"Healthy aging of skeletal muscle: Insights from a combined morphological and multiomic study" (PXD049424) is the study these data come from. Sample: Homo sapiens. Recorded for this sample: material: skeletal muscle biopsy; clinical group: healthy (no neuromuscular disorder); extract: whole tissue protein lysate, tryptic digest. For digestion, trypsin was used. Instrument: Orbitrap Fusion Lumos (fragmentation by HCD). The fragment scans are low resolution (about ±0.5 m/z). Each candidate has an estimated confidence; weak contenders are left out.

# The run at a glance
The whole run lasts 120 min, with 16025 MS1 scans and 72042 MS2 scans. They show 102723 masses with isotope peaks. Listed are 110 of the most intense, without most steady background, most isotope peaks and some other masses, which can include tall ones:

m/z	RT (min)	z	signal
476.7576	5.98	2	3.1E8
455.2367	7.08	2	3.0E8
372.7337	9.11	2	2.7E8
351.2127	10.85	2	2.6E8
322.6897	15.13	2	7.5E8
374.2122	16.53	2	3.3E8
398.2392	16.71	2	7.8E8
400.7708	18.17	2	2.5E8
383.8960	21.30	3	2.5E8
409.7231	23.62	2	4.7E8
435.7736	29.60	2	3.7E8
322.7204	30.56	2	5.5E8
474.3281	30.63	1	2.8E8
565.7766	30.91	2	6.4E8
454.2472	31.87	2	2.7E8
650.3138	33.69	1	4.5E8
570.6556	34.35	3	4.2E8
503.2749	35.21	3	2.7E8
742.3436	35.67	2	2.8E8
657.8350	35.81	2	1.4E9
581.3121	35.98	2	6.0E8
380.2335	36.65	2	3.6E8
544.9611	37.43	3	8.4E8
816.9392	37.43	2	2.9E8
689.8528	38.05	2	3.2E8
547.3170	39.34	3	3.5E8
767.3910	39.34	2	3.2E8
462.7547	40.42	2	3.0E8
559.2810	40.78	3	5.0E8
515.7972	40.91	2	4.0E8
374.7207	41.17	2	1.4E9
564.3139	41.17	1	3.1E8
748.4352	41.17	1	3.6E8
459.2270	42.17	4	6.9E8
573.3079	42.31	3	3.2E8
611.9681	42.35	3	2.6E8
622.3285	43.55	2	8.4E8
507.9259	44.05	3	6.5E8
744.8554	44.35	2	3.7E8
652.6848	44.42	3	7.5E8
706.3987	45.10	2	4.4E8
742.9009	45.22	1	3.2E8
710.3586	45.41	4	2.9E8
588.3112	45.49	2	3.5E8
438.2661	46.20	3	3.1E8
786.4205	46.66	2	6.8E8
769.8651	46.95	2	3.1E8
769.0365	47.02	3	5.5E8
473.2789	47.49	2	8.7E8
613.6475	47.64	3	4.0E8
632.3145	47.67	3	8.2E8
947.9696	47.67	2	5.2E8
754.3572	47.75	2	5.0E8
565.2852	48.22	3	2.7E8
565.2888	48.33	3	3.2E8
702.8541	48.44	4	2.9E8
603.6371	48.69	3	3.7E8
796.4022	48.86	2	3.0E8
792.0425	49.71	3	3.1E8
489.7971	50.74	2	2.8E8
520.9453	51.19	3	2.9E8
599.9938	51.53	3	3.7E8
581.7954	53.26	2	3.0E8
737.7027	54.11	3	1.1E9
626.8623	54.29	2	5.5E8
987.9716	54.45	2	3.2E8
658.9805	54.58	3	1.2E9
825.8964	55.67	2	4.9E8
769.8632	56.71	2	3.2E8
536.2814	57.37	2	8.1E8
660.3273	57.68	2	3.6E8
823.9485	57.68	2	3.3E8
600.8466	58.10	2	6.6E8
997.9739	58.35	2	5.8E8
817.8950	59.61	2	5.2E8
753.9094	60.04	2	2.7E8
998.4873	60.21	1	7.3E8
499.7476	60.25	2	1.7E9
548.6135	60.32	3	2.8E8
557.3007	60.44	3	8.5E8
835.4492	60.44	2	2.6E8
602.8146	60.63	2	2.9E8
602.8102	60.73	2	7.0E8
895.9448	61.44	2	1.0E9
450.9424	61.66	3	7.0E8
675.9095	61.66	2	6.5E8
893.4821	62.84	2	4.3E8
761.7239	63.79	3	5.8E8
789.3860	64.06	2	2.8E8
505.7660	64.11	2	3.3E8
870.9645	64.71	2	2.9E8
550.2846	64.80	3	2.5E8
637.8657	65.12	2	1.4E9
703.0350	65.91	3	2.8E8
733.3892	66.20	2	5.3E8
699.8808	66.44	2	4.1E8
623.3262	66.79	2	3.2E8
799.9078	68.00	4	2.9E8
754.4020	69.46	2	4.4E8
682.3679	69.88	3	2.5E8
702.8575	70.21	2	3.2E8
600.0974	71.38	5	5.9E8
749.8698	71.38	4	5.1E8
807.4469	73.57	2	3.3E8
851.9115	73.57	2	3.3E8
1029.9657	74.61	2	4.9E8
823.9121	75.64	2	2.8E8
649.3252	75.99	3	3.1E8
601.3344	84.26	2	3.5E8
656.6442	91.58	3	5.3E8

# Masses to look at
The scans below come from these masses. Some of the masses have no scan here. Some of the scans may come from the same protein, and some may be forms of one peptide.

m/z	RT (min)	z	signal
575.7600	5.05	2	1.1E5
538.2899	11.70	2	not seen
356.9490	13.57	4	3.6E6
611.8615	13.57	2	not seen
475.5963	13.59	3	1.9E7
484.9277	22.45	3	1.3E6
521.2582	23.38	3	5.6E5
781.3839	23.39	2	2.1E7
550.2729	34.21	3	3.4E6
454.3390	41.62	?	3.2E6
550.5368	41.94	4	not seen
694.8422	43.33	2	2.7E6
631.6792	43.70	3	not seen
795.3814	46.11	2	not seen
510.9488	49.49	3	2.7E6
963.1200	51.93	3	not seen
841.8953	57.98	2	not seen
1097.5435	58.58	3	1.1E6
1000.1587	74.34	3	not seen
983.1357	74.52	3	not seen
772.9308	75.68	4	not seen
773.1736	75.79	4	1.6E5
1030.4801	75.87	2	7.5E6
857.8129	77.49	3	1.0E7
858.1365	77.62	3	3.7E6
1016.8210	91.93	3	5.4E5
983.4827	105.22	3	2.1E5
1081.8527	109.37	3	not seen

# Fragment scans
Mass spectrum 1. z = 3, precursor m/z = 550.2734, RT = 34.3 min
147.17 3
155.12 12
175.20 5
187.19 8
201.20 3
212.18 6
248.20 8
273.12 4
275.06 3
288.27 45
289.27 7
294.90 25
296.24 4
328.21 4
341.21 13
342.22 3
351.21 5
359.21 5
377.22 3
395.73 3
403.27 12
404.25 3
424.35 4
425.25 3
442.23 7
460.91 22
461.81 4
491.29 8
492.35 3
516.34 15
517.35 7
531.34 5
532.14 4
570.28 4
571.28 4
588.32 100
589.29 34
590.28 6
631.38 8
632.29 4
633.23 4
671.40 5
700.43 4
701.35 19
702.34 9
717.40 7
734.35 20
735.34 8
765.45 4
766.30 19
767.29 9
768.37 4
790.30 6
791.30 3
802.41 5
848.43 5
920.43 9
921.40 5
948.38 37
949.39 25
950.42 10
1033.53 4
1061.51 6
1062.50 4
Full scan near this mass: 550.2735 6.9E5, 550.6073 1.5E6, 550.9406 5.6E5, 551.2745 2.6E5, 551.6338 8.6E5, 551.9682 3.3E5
Peptide call: DDIEDIC[Carbamidomethyl]ISAIKEK
P(correct): 0.90
Alternative assignments: none close
Protein: Dynein axonemal heavy chain 8 (DNAH8, Q96JB1)
What each peak is:
- y1, 147.17
- y5^2+ or b5^2+, 294.90
- y5 or b5, 588.32
- b6, 701.35
- b6 isotope, 702.34
- y8, 948.38
- y8 isotope, 949.39

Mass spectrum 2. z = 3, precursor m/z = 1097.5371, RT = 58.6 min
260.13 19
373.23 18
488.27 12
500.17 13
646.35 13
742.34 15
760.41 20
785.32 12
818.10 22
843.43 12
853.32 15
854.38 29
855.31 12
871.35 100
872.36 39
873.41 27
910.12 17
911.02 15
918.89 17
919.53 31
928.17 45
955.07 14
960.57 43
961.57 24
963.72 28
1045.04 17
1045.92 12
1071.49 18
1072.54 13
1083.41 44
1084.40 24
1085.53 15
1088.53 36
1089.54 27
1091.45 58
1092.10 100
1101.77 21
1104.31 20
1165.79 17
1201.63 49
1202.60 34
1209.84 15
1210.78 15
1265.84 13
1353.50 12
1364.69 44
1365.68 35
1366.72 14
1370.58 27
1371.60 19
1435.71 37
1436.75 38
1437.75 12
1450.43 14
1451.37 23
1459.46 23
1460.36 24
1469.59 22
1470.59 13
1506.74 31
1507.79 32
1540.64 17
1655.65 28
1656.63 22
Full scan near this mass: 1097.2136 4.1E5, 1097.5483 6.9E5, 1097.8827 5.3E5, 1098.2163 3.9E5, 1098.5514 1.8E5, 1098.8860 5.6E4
Peptide call: QREEQAEPDGTEVADKAAYLT[Formyl]SLNSADLLK
P(correct): 0.75
Alternative assignments: QREEQAEPDGTEVADKAAYLQSLNSADLLK selected as M+1 [0.10]; QREEQAEPDGTEVADKAAYLTS[Formyl]LNSADLLK [0.05]
Protein: Myosin-4 (MYH4, Q9Y623), if the peptide is right
What each peak is under the best match:
- y2, 260.13
- y3, 373.23
- y4, 488.27
- y6, 646.35
- b6, 742.34
- y7, 760.41
- b7-H2O, 853.32
- b7-NH3, 854.38
- b7-NH3 isotope, 855.31
- b7, 871.35
- b7 isotope, 872.36
- b17-H2O^2+, 918.89
- b17^2+, 928.17
- y9, 960.57
- y9 isotope, 961.57
- b18^2+, 963.72
- b19^2+, 1045.04
- y10-H2O, 1071.49
- b9, 1083.41
- b9 isotope, 1084.40
- y10, 1089.54
- precursor-H2O^3+, 1091.45
- b20^2+, 1101.77
- y11, 1202.60
- b22^2+, 1209.84
- y23^2+, 1210.78
- b12-NH3, 1353.50
- y12, 1365.68
- b12, 1370.58
- b12 isotope, 1371.60
- y13, 1436.75
- y13 isotope, 1437.75
- b27^2+, 1459.46
- b13, 1469.59
- b13 isotope, 1470.59
- y14, 1507.79
- b14, 1540.64
- b15, 1655.65
- b15 isotope, 1656.63

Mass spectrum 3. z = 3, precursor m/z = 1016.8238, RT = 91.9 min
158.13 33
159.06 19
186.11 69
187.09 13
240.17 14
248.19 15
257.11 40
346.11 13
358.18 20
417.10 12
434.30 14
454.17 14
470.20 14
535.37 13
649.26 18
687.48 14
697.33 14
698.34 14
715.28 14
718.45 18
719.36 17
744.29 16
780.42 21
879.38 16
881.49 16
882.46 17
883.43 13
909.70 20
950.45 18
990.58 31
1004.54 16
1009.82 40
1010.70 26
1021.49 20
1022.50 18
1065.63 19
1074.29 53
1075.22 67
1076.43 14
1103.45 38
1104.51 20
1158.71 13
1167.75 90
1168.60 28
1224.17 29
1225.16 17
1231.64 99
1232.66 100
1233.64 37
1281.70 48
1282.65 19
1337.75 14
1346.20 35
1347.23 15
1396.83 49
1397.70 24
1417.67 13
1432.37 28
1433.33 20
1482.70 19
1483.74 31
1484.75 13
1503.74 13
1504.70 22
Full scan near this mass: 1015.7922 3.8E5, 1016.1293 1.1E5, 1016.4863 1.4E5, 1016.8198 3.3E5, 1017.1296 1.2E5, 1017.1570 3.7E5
Peptide call: NAATEDLWESLEN[Deamidated]ASGKPIAAVMNTWTK
P(correct): 0.70
Alternative assignments: none close
Protein: Puromycin-sensitive aminopeptidase (NPEPPS, P55786), if the peptide is right
What each peak is:
- a2, 158.13
- imm W, 159.06
- b2, 186.11
- b3-NH3, 240.17
- y2, 248.19
- b3, 257.11
- b4, 358.18
- y3, 434.30
- b5-NH3, 470.20
- y4, 535.37
- y5, 649.26
- b7-H2O, 697.33
- b7-NH3, 698.34
- b7, 715.28
- y6, 780.42
- y7, 879.38
- b17^2+, 909.70
- y8, 950.45
- y9-NH3, 1004.54
- y19^2+, 1009.82
- y9, 1021.49
- y20-H2O^2+, 1065.63
- y20^2+, 1074.29
- y21-H2O^2+, 1158.71
- y21^2+, 1167.75
- y22^2+, 1224.17
- y11, 1231.64
- y23^2+, 1281.70
- y24^2+, 1346.20
- y25^2+, 1396.83
- y26^2+, 1432.37
- y14, 1503.74

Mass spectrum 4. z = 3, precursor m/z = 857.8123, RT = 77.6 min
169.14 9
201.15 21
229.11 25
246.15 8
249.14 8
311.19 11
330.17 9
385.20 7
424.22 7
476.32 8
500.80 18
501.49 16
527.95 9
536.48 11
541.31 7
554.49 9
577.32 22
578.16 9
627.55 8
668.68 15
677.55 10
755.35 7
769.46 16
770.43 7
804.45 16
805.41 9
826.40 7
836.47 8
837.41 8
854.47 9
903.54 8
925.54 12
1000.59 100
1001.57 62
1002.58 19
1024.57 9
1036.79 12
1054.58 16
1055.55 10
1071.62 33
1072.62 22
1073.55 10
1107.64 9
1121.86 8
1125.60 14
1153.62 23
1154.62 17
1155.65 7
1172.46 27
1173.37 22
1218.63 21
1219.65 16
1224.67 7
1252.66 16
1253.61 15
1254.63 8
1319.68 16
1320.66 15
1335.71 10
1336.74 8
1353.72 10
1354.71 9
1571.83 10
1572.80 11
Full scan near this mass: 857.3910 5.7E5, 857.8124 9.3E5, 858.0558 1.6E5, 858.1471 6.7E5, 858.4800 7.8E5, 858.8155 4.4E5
Peptide call: VETGILRPGMVVTFAPVNITTEVK
P(correct): 0.99
Alternative assignments: none close
Protein: Elongation factor 1-alpha 2 (EEF1A2, Q05639)
What each peak is:
- a2, 201.15
- b2, 229.11
- y2, 246.15
- b3, 330.17
- b7^2+, 385.20
- y4, 476.32
- y9^2+, 500.80
- b10^2+, 527.95
- y10^2+, 536.48
- y5, 577.32
- y5 isotope, 578.16
- b13^2+, 677.55
- b7, 769.46
- b7 isotope, 770.43
- y7, 804.45
- y7 isotope, 805.41
- y8, 903.54
- y9, 1000.59
- y9 isotope, 1001.57
- y19^2+, 1036.79
- b10, 1054.58
- b10 isotope, 1055.55
- y10, 1071.62
- y10 isotope, 1072.62
- y21^2+, 1121.86
- a11, 1125.60
- b11, 1153.62
- b11 isotope, 1154.62
- y22^2+, 1172.46
- y11, 1218.63
- y11 isotope, 1219.65
- a12, 1224.67
- b12, 1252.66
- b12 isotope, 1253.61
- y12, 1319.68
- y12 isotope, 1320.66
- b13-H2O, 1335.71
- b13, 1353.72
- b13 isotope, 1354.71
- b15, 1571.83
- b15 isotope, 1572.80

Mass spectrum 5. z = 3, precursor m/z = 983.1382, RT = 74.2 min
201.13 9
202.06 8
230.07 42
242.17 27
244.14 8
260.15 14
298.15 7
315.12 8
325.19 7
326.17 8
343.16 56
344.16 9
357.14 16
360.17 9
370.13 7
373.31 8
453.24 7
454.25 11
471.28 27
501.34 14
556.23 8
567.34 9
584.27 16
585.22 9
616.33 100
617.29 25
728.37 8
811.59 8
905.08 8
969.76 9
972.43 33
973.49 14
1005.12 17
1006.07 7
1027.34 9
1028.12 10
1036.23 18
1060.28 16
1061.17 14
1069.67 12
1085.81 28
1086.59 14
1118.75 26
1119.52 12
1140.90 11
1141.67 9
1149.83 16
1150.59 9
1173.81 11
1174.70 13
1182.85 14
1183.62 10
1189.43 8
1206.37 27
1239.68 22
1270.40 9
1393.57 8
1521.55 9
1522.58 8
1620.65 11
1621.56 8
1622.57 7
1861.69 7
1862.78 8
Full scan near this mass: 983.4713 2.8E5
Peptide call: NDLQLQVQAEADALADAEERC[Trioxidation]DQLIK
P(correct): 0.75
Alternative assignments: none close
Protein: Myosin-4 (MYH4, Q9Y623), if the peptide is right
What each peak is:
- b2, 230.07
- y2-H2O, 242.17
- y2, 260.15
- a3, 315.12
- b3-H2O, 325.19
- b3-NH3, 326.17
- b3, 343.16
- y3, 373.31
- b4-H2O, 453.24
- b4-NH3, 454.25
- b4, 471.28
- y4, 501.34
- b5-NH3, 567.34
- b5, 584.27
- y5, 616.33
- y5 isotope, 617.29
- y16^2+, 905.08
- y17^2+, 969.76
- y18^2+, 1005.12
- y20^2+, 1118.75
- y21^2+, 1182.85

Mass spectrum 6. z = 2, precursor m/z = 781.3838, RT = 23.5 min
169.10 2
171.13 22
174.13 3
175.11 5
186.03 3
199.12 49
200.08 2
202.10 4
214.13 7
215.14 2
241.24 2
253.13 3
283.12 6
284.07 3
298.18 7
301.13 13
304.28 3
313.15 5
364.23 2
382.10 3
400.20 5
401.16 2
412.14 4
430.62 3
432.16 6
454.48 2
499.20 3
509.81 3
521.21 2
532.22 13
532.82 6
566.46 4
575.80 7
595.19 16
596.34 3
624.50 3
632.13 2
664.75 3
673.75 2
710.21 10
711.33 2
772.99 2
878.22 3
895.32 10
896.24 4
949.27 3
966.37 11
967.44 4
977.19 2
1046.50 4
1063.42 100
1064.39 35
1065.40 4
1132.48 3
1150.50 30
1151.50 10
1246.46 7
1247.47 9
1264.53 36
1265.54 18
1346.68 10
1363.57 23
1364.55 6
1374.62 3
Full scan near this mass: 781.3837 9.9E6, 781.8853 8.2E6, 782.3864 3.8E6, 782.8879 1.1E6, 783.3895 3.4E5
Peptide call: VVVNSPANADYQER
P(correct): 0.99
Alternative assignments: none close
Protein: Isoform 2 of LIM domain-binding protein 3 (LDB3, O75112-2)
What each peak is:
- a2, 171.13
- y1, 175.11
- b2, 199.12
- b3, 298.18
- b4, 412.14
- y3, 432.16
- b5, 499.20
- y9^2+, 532.22
- y10^2+, 575.80
- y4, 595.19
- b6, 596.34
- y5, 710.21
- y5 isotope, 711.33
- y7-NH3, 878.22
- y7, 895.32
- y7 isotope, 896.24
- y8, 966.37
- b10, 967.44
- y9-NH3, 1046.50
- y9, 1063.42
- y9 isotope, 1064.39
- y10-H2O, 1132.48
- y10, 1150.50
- y10 isotope, 1151.50
- y11-H2O, 1246.46
- y11-NH3, 1247.47
- y11, 1264.53
- y11 isotope, 1265.54
- y12-NH3, 1346.68
- y12, 1363.57
- y12 isotope, 1364.55

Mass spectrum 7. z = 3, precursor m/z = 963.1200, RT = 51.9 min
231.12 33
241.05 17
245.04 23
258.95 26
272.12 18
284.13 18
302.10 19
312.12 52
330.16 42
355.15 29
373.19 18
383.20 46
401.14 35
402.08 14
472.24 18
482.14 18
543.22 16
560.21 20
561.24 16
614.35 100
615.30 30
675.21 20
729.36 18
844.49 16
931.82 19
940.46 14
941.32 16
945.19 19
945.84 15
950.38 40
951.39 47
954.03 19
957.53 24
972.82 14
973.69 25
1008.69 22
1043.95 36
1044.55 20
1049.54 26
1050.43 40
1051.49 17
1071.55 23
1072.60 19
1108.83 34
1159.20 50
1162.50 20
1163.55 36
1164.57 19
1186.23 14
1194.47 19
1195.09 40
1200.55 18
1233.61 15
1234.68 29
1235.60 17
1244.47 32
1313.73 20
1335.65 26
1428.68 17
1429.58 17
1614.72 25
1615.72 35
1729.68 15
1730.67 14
Peptide call: EEAAVATEAASQN[Deamidated]GEDLENLDDPEKLK
P(correct): 0.95
Alternative assignments: none close
Protein: C->U-editing enzyme APOBEC-2 (APOBEC2, Q9Y235)
What each peak is:
- a2, 231.12
- b2-H2O, 241.05
- b2 or y4^2+, 258.95
- a3, 302.10
- b3-H2O, 312.12
- b3, 330.16
- a4, 373.19
- b4-H2O, 383.20
- b4, 401.14
- a5 or b10^2+, 472.24
- b5-H2O, 482.14
- a6, 543.22
- y5, 614.35
- y5 isotope, 615.30
- y6, 729.36
- y7 or b17^2+, 844.49
- y8-NH3, 940.46
- y8, 957.53
- y17^2+, 972.82
- y18^2+, 1008.69
- y19^2+, 1043.95
- y9, 1071.55
- y9 isotope, 1072.60
- y20^2+, 1108.83
- y21^2+, 1159.20
- b23^2+ or y22-NH3^2+, 1186.23
- y22^2+, 1194.47
- y10, 1200.55
- y23^2+, 1244.47
- y11, 1313.73
- y12, 1428.68
- y12 isotope, 1429.58
- y14, 1614.72
- y15, 1729.68
- y15 isotope, 1730.67

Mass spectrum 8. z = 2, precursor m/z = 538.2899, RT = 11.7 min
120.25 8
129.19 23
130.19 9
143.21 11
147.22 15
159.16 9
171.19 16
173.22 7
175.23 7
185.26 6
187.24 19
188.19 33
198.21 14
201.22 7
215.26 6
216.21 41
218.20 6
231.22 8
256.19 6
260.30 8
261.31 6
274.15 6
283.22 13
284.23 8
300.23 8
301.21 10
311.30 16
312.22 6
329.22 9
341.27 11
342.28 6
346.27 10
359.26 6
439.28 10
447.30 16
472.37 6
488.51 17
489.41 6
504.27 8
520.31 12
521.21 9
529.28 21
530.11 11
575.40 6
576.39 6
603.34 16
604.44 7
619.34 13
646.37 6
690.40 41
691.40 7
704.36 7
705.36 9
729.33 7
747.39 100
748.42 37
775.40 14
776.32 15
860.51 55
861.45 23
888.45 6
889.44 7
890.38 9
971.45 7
Peptide call: NTLGSGVTGAAK
P(correct): 0.99
Alternative assignments: none close
Protein: Perilipin-4 (PLIN4, Q96Q06)
What each peak is:
- y1-H2O, 129.19
- y1, 147.22
- a2, 188.19
- b2-H2O, 198.21
- y2-NH3, 201.22
- b2, 216.21
- y2, 218.20
- a3, 301.21
- b3-H2O, 311.30
- b3, 329.22
- y4, 346.27
- y5, 447.30
- y7, 603.34
- y7 isotope, 604.44
- y8, 690.40
- y8 isotope, 691.40
- y9-H2O, 729.33
- y9, 747.39
- y9 isotope, 748.42
- y10, 860.51
- y10 isotope, 861.45

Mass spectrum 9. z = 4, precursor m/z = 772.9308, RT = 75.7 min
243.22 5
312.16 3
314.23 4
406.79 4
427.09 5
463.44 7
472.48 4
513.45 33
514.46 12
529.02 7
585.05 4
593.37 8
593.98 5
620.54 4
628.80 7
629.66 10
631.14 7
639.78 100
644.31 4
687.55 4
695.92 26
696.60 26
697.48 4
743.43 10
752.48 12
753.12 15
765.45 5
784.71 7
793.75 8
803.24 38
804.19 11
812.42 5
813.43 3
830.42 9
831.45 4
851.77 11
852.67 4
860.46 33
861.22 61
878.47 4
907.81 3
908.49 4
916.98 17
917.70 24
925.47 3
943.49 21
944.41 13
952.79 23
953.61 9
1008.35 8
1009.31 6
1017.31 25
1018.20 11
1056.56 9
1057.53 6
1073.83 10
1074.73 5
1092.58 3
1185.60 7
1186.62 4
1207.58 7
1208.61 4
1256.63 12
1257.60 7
Peptide call: KEGNASGVSLLEALDTILPPTRPTDKPLR
P(correct): 0.99
Alternative assignments: none close
Protein: Elongation factor 1-alpha 2 (EEF1A2, Q05639)
What each peak is:
- y4, 513.45
- y4 isotope, 514.46
- b12^2+, 593.37
- b13^2+, 628.80
- y11^2+, 639.78
- b7, 644.31
- y12^2+, 695.92
- b8, 743.43
- y13^2+, 752.48
- b16^2+, 793.75
- y14^2+, 803.24
- b9-H2O, 812.42
- b9, 830.42
- b9 isotope, 831.45
- y15^2+, 860.46
- y16^2+, 916.98
- b10-H2O, 925.47
- b10, 943.49
- b10 isotope, 944.41
- y17^2+, 952.79
- y18^2+, 1017.31
- b11, 1056.56
- b11 isotope, 1057.53
- y19^2+, 1073.83
- b12, 1185.60
- b12 isotope, 1186.62
- b13, 1256.63
- b13 isotope, 1257.60

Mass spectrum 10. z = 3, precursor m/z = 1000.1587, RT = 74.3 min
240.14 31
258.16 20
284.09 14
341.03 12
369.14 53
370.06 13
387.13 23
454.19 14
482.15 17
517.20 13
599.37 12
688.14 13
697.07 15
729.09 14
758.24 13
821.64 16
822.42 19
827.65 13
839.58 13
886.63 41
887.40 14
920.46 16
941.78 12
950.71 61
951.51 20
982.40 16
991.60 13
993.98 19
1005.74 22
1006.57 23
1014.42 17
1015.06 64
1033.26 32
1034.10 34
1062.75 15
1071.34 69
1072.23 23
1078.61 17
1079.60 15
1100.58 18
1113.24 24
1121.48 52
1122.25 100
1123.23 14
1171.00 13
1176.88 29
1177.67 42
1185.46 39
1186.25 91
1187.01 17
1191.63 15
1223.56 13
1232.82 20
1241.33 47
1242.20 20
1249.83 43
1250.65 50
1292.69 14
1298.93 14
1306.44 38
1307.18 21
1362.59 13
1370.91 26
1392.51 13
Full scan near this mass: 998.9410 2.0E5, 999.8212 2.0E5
Peptide call: EQELQQTLQQEQ[Deamidated]SVLDQLRGEAEAAR
P(correct): 0.25
Alternative assignments: EQELQQTLQ[Deamidated]QEQSVLDQLRGEAEAAR [0.20]; EQELQQTLQQ[Deamidated]EQSVLDQLRGEAEAAR [0.20]; EQELQQTLQQEQSVLDQ[Deamidated]LRGEAEAAR [0.20]
The doubt is over which residue is modified.
Protein: Plectin (PLEC, Q15149)
What each peak is under the best match:
- b2-H2O, 240.14
- b2, 258.16
- b3-H2O, 369.14
- b3-H2O isotope, 370.06
- b3, 387.13
- b4-H2O, 482.15
- y5, 517.20
- y14^2+, 758.24
- y15^2+, 822.42
- y18^2+, 1015.06
- y19^2+, 1071.34
- y10, 1100.58
- y20-H2O^2+, 1113.24
- y20^2+, 1122.25
- y21^2+, 1186.25
- b21-H2O^2+, 1232.82
- b21^2+ or y22-H2O^2+, 1241.33
- y22^2+, 1249.83
- y23^2+, 1306.44

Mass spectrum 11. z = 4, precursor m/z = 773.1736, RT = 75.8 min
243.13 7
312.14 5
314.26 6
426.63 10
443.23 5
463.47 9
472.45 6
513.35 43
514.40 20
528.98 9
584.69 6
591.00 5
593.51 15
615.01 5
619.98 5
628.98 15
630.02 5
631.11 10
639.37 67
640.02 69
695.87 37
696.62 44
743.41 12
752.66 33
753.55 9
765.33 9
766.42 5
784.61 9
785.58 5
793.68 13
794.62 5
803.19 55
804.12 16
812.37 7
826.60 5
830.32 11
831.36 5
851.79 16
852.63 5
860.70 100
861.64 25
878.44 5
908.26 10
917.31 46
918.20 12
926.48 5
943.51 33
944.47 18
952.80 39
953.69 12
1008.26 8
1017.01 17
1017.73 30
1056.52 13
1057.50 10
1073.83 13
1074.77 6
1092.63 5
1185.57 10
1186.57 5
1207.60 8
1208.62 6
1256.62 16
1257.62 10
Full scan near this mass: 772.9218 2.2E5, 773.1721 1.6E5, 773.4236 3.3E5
Peptide call: KEGNASGVSLLEALDTILPPTRPTDKPLR selected as M+1
P(correct): 0.50
Alternative assignments: KEGN[Deamidated]ASGVSLLEALDTILPPTRPTDKPLR [0.30]
Protein: Elongation factor 1-alpha 2 (EEF1A2, Q05639), if the peptide is right
What each peak is under the best match:
- y4, 513.35
- y4 isotope, 514.40
- b11^2+, 528.98
- y10^2+, 591.00
- b12^2+, 593.51
- b13^2+, 628.98
- y11^2+, 639.37
- y12^2+, 695.87
- b8, 743.41
- y13^2+, 752.66
- b16-H2O^2+, 784.61
- b16^2+, 793.68
- y14^2+, 803.19
- b9-H2O, 812.37
- y7, 826.60
- b9, 830.32
- b9 isotope, 831.36
- y15^2+, 860.70
- y16-H2O^2+, 908.26
- y16^2+, 917.31
- b10-NH3, 926.48
- b10, 943.51
- b10 isotope, 944.47
- y17^2+, 952.80
- y18-H2O^2+, 1008.26
- y18^2+, 1017.01
- b11, 1056.52
- b11 isotope, 1057.50
- y19^2+, 1073.83
- b12, 1185.57
- b12 isotope, 1186.57
- b13, 1256.62
- b13 isotope, 1257.62

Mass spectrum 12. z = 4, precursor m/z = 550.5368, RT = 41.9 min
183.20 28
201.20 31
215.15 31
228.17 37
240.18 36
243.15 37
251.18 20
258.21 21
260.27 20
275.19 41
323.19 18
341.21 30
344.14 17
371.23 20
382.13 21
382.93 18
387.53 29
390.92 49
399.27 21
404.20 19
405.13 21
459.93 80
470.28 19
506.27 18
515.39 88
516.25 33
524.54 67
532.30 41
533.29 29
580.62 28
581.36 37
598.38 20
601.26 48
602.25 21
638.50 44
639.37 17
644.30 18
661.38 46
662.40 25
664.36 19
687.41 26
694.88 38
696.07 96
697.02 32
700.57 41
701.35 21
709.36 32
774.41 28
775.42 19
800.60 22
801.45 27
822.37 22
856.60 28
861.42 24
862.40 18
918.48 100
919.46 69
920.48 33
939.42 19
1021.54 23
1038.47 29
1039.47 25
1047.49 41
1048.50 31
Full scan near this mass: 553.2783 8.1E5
Peptide call: T[Dehydrated]KLEQQVDDLEGSLEQEKK
P(correct): 0.40
Alternative assignments: TKLE[Dehydrated]QQVDDLEGSLEQEKK [0.35]; TKLEQQVD[Dehydrated]DLEGSLEQEKK [0.10]
The doubt is over which residue is modified.
Protein: Myosin-4 (MYH4, Q9Y623) (or a close relative)
What each peak is under the best match:
- y2-NH3, 258.21
- y2, 275.19
- y3, 404.20
- b7^2+, 405.13
- y8^2+, 459.93
- y9^2+, 524.54
- y4, 532.30
- y11^2+, 638.50
- y5-NH3, 644.30
- y5, 661.38
- y5 isotope, 662.40
- y12^2+, 696.07
- y6, 774.41
- y7, 861.42
- y8, 918.48
- y8 isotope, 919.46
- b9-H2O, 1021.54
- y9, 1047.49
- y9 isotope, 1048.50

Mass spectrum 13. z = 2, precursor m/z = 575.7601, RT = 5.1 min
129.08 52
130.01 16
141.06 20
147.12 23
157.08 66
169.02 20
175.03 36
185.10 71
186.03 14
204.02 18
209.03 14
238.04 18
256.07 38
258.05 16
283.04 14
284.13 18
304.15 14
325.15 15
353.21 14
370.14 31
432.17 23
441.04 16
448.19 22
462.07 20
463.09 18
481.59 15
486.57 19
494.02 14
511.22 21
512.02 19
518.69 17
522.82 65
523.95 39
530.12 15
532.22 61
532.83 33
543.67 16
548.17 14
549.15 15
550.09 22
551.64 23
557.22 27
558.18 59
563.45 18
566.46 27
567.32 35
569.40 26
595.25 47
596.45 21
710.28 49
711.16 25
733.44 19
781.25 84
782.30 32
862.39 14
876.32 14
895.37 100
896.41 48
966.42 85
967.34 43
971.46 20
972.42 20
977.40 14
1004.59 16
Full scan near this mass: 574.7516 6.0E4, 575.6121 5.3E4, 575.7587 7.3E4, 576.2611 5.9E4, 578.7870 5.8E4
Against scan 6, this peptide measures about 411.25 Da lighter. The peaks in common include scan 6's y1, y3, y4, y5, y7, y8 and y9^2+. Shifted by that mass: scan 6's b6 to 185.10 (b2 here).
Peptide call: SPANADYQER
P(correct): 0.99
Alternative assignments: none close
Protein: Isoform 2 of LIM domain-binding protein 3 (LDB3, O75112-2)
What each peak is:
- a2, 157.08
- y1, 175.03
- b2, 185.10
- b3-H2O, 238.04
- b3, 256.07
- y2, 304.15
- b4-NH3, 353.21
- b4, 370.14
- y3, 432.17
- b5, 441.04
- y7^2+, 448.19
- y9^2+, 532.22
- y4, 595.25
- y4 isotope, 596.45
- y5, 710.28
- y5 isotope, 711.16
- y6, 781.25
- y6 isotope, 782.30
- y7, 895.37
- y7 isotope, 896.41
- y8, 966.42
- y8 isotope, 967.34

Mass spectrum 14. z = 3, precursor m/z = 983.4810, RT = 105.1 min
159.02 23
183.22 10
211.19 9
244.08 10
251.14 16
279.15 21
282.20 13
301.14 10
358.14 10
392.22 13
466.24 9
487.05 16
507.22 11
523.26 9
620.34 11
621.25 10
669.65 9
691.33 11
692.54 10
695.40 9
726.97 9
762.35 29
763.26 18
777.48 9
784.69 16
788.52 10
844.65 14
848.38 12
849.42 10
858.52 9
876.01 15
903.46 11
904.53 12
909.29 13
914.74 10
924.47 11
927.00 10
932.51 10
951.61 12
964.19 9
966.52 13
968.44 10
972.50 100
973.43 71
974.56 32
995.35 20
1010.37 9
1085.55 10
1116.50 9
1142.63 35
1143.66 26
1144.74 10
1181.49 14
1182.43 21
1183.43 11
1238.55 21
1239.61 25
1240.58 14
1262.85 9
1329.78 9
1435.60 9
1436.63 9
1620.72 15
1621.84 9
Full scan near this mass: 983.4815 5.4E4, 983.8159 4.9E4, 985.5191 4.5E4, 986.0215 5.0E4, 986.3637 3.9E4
Peptide call: DYLMSTHFWGPVANWGLPIAAINDMK selected as M+1
P(correct): 0.70
Alternative assignments: DYLMSTHFWGPVAN[Deamidated]WGLPIAAINDMK [0.10]
The extra dalton could be deamidation or an isotope peak.
Protein: Mitochondrial pyruvate carrier 1 (MPC1, Q9Y5U8)
What each peak is under the best match:
- imm W, 159.02
- a2, 251.14
- b2, 279.15
- b3, 392.22
- y9^2+, 487.05
- y4, 507.22
- b4, 523.26
- y5, 620.34
- y6, 691.33
- y7, 762.35
- y7 isotope, 763.26
- b7, 848.38
- b15^2+, 903.46
- y9, 972.50
- y9 isotope, 973.43
- b8, 995.35
- y10, 1085.55
- y11, 1142.63
- y11 isotope, 1143.66
- b9, 1181.49
- b10, 1238.55

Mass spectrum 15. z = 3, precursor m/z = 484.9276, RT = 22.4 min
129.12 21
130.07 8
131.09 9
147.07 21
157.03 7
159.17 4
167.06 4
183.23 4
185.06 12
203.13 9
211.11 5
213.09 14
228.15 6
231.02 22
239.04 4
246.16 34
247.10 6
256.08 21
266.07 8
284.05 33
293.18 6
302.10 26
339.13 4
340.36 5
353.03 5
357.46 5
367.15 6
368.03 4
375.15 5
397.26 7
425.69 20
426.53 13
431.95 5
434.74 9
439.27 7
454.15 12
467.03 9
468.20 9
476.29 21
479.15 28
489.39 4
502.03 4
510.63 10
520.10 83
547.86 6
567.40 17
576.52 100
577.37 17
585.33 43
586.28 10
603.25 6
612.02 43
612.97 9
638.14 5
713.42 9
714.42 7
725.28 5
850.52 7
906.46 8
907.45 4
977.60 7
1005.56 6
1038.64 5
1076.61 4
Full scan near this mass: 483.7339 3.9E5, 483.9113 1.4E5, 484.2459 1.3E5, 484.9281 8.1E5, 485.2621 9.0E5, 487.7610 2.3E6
Peptide call: [Formyl]-DSALSTHKPIEVK
P(correct): 0.70
Alternative assignments: DS[Formyl]ALSTHKPIEVK [0.15]
The doubt is over which residue is modified.
Protein: Isoform 2 of LIM domain-binding protein 3 (LDB3, O75112-2) (or a close relative)
What each peak is under the best match:
- y1-H2O, 129.12
- y1, 147.07
- a2, 203.13
- b2-H2O, 213.09
- y2-H2O, 228.15
- b2, 231.02
- y2, 246.16
- b3-H2O or y7^3+, 284.05
- b3, 302.10
- y3, 375.15
- y7^2+ or b8-H2O^2+, 425.69
- b8^2+, 434.74
- y8^2+, 476.29
- precursor-H2O^3+, 479.15
- y9^2+, 520.10
- y10-H2O^2+ or y5-H2O, 567.40
- y10^2+, 576.52
- y5, 585.33
- y5 isotope, 586.28
- b6, 603.25
- y11^2+, 612.02
- y6, 713.42
- y7, 850.52
- y9, 1038.64

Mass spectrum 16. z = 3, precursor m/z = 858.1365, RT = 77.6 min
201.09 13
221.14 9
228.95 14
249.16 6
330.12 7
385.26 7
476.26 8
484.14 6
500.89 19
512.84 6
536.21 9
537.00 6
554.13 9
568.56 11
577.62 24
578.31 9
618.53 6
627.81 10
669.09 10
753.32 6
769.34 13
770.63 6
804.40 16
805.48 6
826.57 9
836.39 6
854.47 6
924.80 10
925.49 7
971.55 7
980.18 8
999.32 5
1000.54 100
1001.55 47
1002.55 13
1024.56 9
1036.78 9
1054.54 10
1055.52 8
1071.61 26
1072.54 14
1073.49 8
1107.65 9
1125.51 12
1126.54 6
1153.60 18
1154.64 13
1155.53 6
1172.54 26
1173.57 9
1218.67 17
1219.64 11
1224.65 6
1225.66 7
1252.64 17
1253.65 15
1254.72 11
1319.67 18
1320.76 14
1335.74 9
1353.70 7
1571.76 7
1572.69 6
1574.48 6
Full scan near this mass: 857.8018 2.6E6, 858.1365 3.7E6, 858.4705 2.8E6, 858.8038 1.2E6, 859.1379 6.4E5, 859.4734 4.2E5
Compared with scan 4, the neutral mass is about 0.97 Da heavier. The peaks in common include scan 4's b7^2+, b10, b11, b12, b13, b15, y4 and y22^2+.
Peptide call: VETGILRPGMVVTFAPVN[Deamidated]ITTEVK
P(correct): 0.50
Alternative assignments: VETGILRPGMVVTFAPVNITTEVK selected as M+1 [0.25]
Protein: Elongation factor 1-alpha 2 (EEF1A2, Q05639), if the peptide is right
What each peak is under the best match:
- a2, 201.09
- b2, 228.95
- b3, 330.12
- b7^2+, 385.26
- y4, 476.26
- b11^2+, 577.62
- b7, 769.34
- y18-H2O^2+, 971.55
- y9, 1001.55
- y9 isotope, 1002.55
- b10, 1054.54
- y10, 1072.54
- y10 isotope, 1073.49
- b11, 1153.60
- b11 isotope, 1154.64
- y22^2+, 1172.54
- y11, 1219.64
- b12, 1252.64
- b12 isotope, 1253.65
- b13-H2O, 1335.74
- b13, 1353.70
- b15, 1571.76
- b15 isotope, 1572.69

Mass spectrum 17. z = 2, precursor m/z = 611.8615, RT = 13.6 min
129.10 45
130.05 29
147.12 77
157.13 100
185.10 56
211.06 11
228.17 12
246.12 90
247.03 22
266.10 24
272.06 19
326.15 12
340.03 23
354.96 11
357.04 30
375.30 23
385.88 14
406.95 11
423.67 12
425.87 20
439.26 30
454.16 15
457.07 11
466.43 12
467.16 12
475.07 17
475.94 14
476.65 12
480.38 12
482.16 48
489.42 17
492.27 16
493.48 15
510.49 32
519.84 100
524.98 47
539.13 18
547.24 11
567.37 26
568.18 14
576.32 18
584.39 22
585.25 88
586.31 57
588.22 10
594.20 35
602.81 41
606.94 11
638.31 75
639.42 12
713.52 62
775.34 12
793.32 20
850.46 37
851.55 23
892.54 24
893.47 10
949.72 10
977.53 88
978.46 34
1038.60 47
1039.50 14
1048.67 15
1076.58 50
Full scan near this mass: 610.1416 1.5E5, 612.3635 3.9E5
Peptide call: ALSTHKPIEVK
P(correct): 0.99
Alternative assignments: none close
Protein: Isoform 2 of LIM domain-binding protein 3 (LDB3, O75112-2) (or a close relative)
What each peak is:
- y1-H2O, 129.10
- y1, 147.12
- a2, 157.13
- b2, 185.10
- y2-H2O, 228.17
- y2, 246.12
- b3, 272.06
- y3, 375.30
- y7^2+, 425.87
- b9^2+, 489.42
- b5-H2O, 492.27
- y9^2+, 519.84
- y5-H2O or y10-H2O^2+, 567.37
- y10^2+, 576.32
- y5, 585.25
- precursor-H2O^2+, 602.81
- b6, 638.31
- b6 isotope, 639.42
- y6, 713.52
- y7, 850.46
- y7 isotope, 851.55
- b9, 977.53
- b9 isotope, 978.46
- y9, 1038.60
- y9 isotope, 1039.50
- b10, 1076.58

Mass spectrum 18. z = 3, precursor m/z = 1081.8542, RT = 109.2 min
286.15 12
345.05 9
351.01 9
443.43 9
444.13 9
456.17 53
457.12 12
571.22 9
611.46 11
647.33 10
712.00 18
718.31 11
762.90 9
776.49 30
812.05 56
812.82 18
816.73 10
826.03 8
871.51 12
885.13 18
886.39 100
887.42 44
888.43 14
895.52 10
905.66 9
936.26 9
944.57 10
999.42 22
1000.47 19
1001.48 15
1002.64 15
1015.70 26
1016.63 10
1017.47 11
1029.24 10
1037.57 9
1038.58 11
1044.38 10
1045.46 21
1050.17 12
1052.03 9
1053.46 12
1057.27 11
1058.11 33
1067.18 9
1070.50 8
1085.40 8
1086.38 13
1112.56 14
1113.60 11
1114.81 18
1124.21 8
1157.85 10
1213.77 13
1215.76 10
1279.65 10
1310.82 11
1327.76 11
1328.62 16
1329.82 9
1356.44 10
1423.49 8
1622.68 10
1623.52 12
Peptide call: unknown

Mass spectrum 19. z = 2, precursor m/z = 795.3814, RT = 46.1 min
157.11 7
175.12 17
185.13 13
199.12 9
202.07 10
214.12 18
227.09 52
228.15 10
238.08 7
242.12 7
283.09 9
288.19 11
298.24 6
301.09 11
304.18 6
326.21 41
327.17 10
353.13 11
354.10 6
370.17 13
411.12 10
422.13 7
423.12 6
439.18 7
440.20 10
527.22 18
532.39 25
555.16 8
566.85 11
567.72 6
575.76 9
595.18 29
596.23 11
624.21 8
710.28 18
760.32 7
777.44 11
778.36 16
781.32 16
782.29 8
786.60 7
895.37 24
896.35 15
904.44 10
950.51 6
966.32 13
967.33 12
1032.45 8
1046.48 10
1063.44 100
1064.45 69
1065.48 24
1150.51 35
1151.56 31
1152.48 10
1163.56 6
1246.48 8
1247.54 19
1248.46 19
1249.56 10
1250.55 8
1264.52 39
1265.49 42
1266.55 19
Compared with scan 6, the neutral mass is about 28.00 Da heavier. Recurring here: that scan's y5, y7, y8, y9, y9^2+, y10, y10^2+ and y11. Shifted by that mass: that scan's b2 to 227.09, b3 to 326.21, b4 to 440.20, b5 to 527.22, b6 to 624.21.
Peptide call: [Formyl]-VVVNSPANADYQER
P(correct): 0.85
Alternative assignments: none close
Protein: Isoform 2 of LIM domain-binding protein 3 (LDB3, O75112-2)
What each peak is:
- y1-H2O, 157.11
- y1, 175.12
- a2, 199.12
- b2, 227.09
- a3, 298.24
- y2, 304.18
- b3, 326.21
- b4-H2O, 422.13
- y7-H2O^2+, 439.18
- b4, 440.20
- b5, 527.22
- y9^2+, 532.39
- y10-H2O^2+, 566.85
- y10^2+, 575.76
- y4, 595.18
- y4 isotope, 596.23
- b6, 624.21
- y5, 710.28
- y6, 781.32
- y6 isotope, 782.29
- y7, 895.37
- y7 isotope, 896.35
- y8, 966.32
- y9-NH3, 1046.48
- y9, 1063.44
- y9 isotope, 1064.45
- y10, 1150.51
- y10 isotope, 1151.56
- y11-H2O, 1246.48
- y11-NH3, 1247.54
- y11, 1264.52

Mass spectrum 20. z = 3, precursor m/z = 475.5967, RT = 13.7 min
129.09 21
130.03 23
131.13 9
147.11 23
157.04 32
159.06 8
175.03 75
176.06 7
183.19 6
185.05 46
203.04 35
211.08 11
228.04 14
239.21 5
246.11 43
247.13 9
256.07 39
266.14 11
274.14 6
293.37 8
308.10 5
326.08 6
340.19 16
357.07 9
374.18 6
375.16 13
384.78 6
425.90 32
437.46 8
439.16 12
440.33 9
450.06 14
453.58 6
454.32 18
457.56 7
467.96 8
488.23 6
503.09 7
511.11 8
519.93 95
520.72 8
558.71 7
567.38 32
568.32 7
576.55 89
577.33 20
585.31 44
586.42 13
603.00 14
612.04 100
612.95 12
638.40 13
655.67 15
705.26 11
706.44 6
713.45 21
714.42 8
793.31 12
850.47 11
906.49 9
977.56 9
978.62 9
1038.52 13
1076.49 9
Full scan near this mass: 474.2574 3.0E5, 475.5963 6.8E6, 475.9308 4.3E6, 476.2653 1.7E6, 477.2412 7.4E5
Relative to scan 17, the neutral mass is about 202.06 Da heavier. Recurring here: that scan's y3, y5, y6, y7, y7^2+, y9, y9^2+ and y10^2+.
Peptide call: DSALSTHKPIEVK
P(correct): 0.99
Alternative assignments: none close
Protein: Isoform 2 of LIM domain-binding protein 3 (LDB3, O75112-2) (or a close relative)
What each peak is:
- y1-H2O, 129.09
- y1-NH3, 130.03
- y1, 147.11
- a2, 175.03
- b2-H2O, 185.05
- b2, 203.04
- y2-H2O, 228.04
- y2, 246.11
- b3-H2O, 256.07
- b3, 274.14
- y5^2+, 293.37
- y3, 375.16
- y10^3+, 384.78
- y7^2+, 425.90
- y12^3+, 437.46
- y4, 488.23
- y9^2+, 519.93
- y10-H2O^2+ or y5-H2O, 567.38
- y10^2+, 576.55
- y5, 585.31
- y5 isotope, 586.42
- y11-H2O^2+, 603.00
- y11^2+, 612.04
- y12^2+, 655.67
- y6, 713.45
- y6 isotope, 714.42
- y7, 850.47
- y9, 1038.52

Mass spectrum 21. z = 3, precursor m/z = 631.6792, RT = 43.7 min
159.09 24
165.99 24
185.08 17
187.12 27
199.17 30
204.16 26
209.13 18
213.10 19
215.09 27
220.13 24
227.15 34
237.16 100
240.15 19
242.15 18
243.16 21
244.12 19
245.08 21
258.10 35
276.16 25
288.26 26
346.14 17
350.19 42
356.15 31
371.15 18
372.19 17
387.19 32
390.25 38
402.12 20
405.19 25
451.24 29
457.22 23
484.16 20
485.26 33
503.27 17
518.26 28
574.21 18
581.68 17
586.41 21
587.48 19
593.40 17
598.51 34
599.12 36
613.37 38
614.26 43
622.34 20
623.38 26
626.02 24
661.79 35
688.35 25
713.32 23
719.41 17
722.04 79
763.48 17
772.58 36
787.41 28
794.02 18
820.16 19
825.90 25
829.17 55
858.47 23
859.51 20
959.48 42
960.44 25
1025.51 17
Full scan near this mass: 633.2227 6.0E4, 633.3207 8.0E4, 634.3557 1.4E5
Peptide call: VHLTPEEKTAVNALWGK
P(correct): 0.99
Alternative assignments: none close
Protein: Hemoglobin subunit delta (HBD, P02042) (or a close relative)
What each peak is:
- imm W, 159.09
- y2-NH3, 187.12
- y2, 204.16
- a2, 209.13
- b2, 237.16
- b3, 350.19
- y3, 390.25
- b4, 451.24
- y4-H2O, 485.26
- y4, 503.27
- b9^2+, 518.26
- y5, 574.21
- y6, 688.35
- y13^2+, 722.04
- y14^2+, 772.58
- y7, 787.41
- y15^2+, 829.17
- y8, 858.47
- y9, 959.48
- y9 isotope, 960.44

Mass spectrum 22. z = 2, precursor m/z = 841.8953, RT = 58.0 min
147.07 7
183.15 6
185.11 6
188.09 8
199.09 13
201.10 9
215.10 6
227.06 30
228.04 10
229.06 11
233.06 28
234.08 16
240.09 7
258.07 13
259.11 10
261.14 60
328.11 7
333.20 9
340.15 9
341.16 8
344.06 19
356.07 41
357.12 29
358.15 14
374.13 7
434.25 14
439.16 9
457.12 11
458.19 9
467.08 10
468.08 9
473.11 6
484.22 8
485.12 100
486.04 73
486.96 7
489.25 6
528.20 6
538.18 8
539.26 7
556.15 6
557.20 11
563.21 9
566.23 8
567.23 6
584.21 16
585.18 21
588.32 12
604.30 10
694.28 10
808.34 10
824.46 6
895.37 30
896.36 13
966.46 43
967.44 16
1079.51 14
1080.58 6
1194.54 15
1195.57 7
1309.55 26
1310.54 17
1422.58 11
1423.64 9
Peptide call: MEIN[Deamidated]DLASNMETVSK
P(correct): 0.50
Alternative assignments: MEINDLASNMETVSK selected as M+1 [0.40]
The extra dalton could be deamidation or an isotope peak.
Protein: Myosin-4 (MYH4, Q9Y623)
What each peak is under the best match:
- y1, 147.07
- a2, 233.06
- y2, 234.08
- b2, 261.14
- y3, 333.20
- b3-H2O, 356.07
- b3, 374.13
- y4, 434.25
- y8-H2O^2+, 439.16
- y9^2+, 484.22
- b4, 489.25
- y5, 563.21
- b5, 604.30
- y6, 694.28
- y7, 808.34
- y8, 895.37
- y8 isotope, 896.36
- y9, 966.46
- y9 isotope, 967.44
- y10, 1079.51
- y10 isotope, 1080.58
- y11, 1194.54
- y11 isotope, 1195.57
- y12, 1309.55
- y12 isotope, 1310.54
- y13, 1422.58
- y13 isotope, 1423.64

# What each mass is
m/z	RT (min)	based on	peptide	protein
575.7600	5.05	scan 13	SPANADYQER	LDB3
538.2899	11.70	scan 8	NTLGSGVTGAAK	PLIN4
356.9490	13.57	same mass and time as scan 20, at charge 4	DSALSTHKPIEVK	LDB3 (or a close relative)
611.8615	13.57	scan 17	ALSTHKPIEVK	LDB3 (or a close relative)
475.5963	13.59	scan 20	DSALSTHKPIEVK	LDB3 (or a close relative)
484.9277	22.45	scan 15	[Formyl]-DSALSTHKPIEVK (site uncertain)	LDB3 (or a close relative)
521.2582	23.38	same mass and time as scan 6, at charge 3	VVVNSPANADYQER	LDB3
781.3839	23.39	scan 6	VVVNSPANADYQER	LDB3
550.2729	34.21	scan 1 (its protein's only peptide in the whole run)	DDIEDIC[Carbamidomethyl]ISAIKEK	DNAH8 (rests on one peptide)
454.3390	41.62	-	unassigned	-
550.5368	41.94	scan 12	T[Dehydrated]KLEQQVDDLEGSLEQEKK (site uncertain)	MYH4 (or a close relative)
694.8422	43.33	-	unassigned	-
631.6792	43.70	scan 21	VHLTPEEKTAVNALWGK	HBD (or a close relative)
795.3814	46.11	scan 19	[Formyl]-VVVNSPANADYQER	LDB3
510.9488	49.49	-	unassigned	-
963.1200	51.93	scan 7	EEAAVATEAASQN[Deamidated]GEDLENLDDPEKLK	APOBEC2
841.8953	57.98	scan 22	MEIN[Deamidated]DLASNMETVSK (uncertain)	MYH4
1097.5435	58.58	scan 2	QREEQAEPDGTEVADKAAYLT[Formyl]SLNSADLLK (uncertain)	MYH4, if the peptide is right
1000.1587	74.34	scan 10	EQELQQTLQQEQ[Deamidated]SVLDQLRGEAEAAR (site uncertain)	PLEC
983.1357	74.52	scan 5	NDLQLQVQAEADALADAEERC[Trioxidation]DQLIK (uncertain)	MYH4, if the peptide is right
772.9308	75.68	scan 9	KEGNASGVSLLEALDTILPPTRPTDKPLR	EEF1A2
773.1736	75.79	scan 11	KEGNASGVSLLEALDTILPPTRPTDKPLR selected as M+1 (only a guess)	EEF1A2, if the peptide is right
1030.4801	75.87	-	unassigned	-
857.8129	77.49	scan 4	VETGILRPGMVVTFAPVNITTEVK	EEF1A2
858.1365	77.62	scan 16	VETGILRPGMVVTFAPVN[Deamidated]ITTEVK (uncertain)	EEF1A2, if the peptide is right
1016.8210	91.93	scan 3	NAATEDLWESLEN[Deamidated]ASGKPIAAVMNTWTK (uncertain)	NPEPPS, if the peptide is right
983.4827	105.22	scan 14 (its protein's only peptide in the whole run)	DYLMSTHFWGPVANWGLPIAAINDMK selected as M+1 (uncertain)	MPC1 (rests on one peptide)
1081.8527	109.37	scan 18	unassigned	-

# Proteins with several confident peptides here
- Scans 4 and 9: 2 peptides of Elongation factor 1-alpha 2 (EEF1A2, Q05639). These scans cover residues 219-247 and 267-290 of its 463 residues. Scans 11 and 16 may belong here too.
- Scans 6, 13, 15, 17, 19 and 20: 4 peptides of Isoform 2 of LIM domain-binding protein 3 (LDB3, O75112-2). These scans cover residues 108-121 and 129-141 of its 617 residues. 2 of the peptides could also come from a close relative.
- Scans 12 and 22: 2 peptides of Myosin-4 (MYH4, Q9Y623). These scans cover residues 1029-1047 and 1230-1244 of its 1939 residues. 1 of the peptides could also come from a close relative. Scans 2 and 5 may belong here too.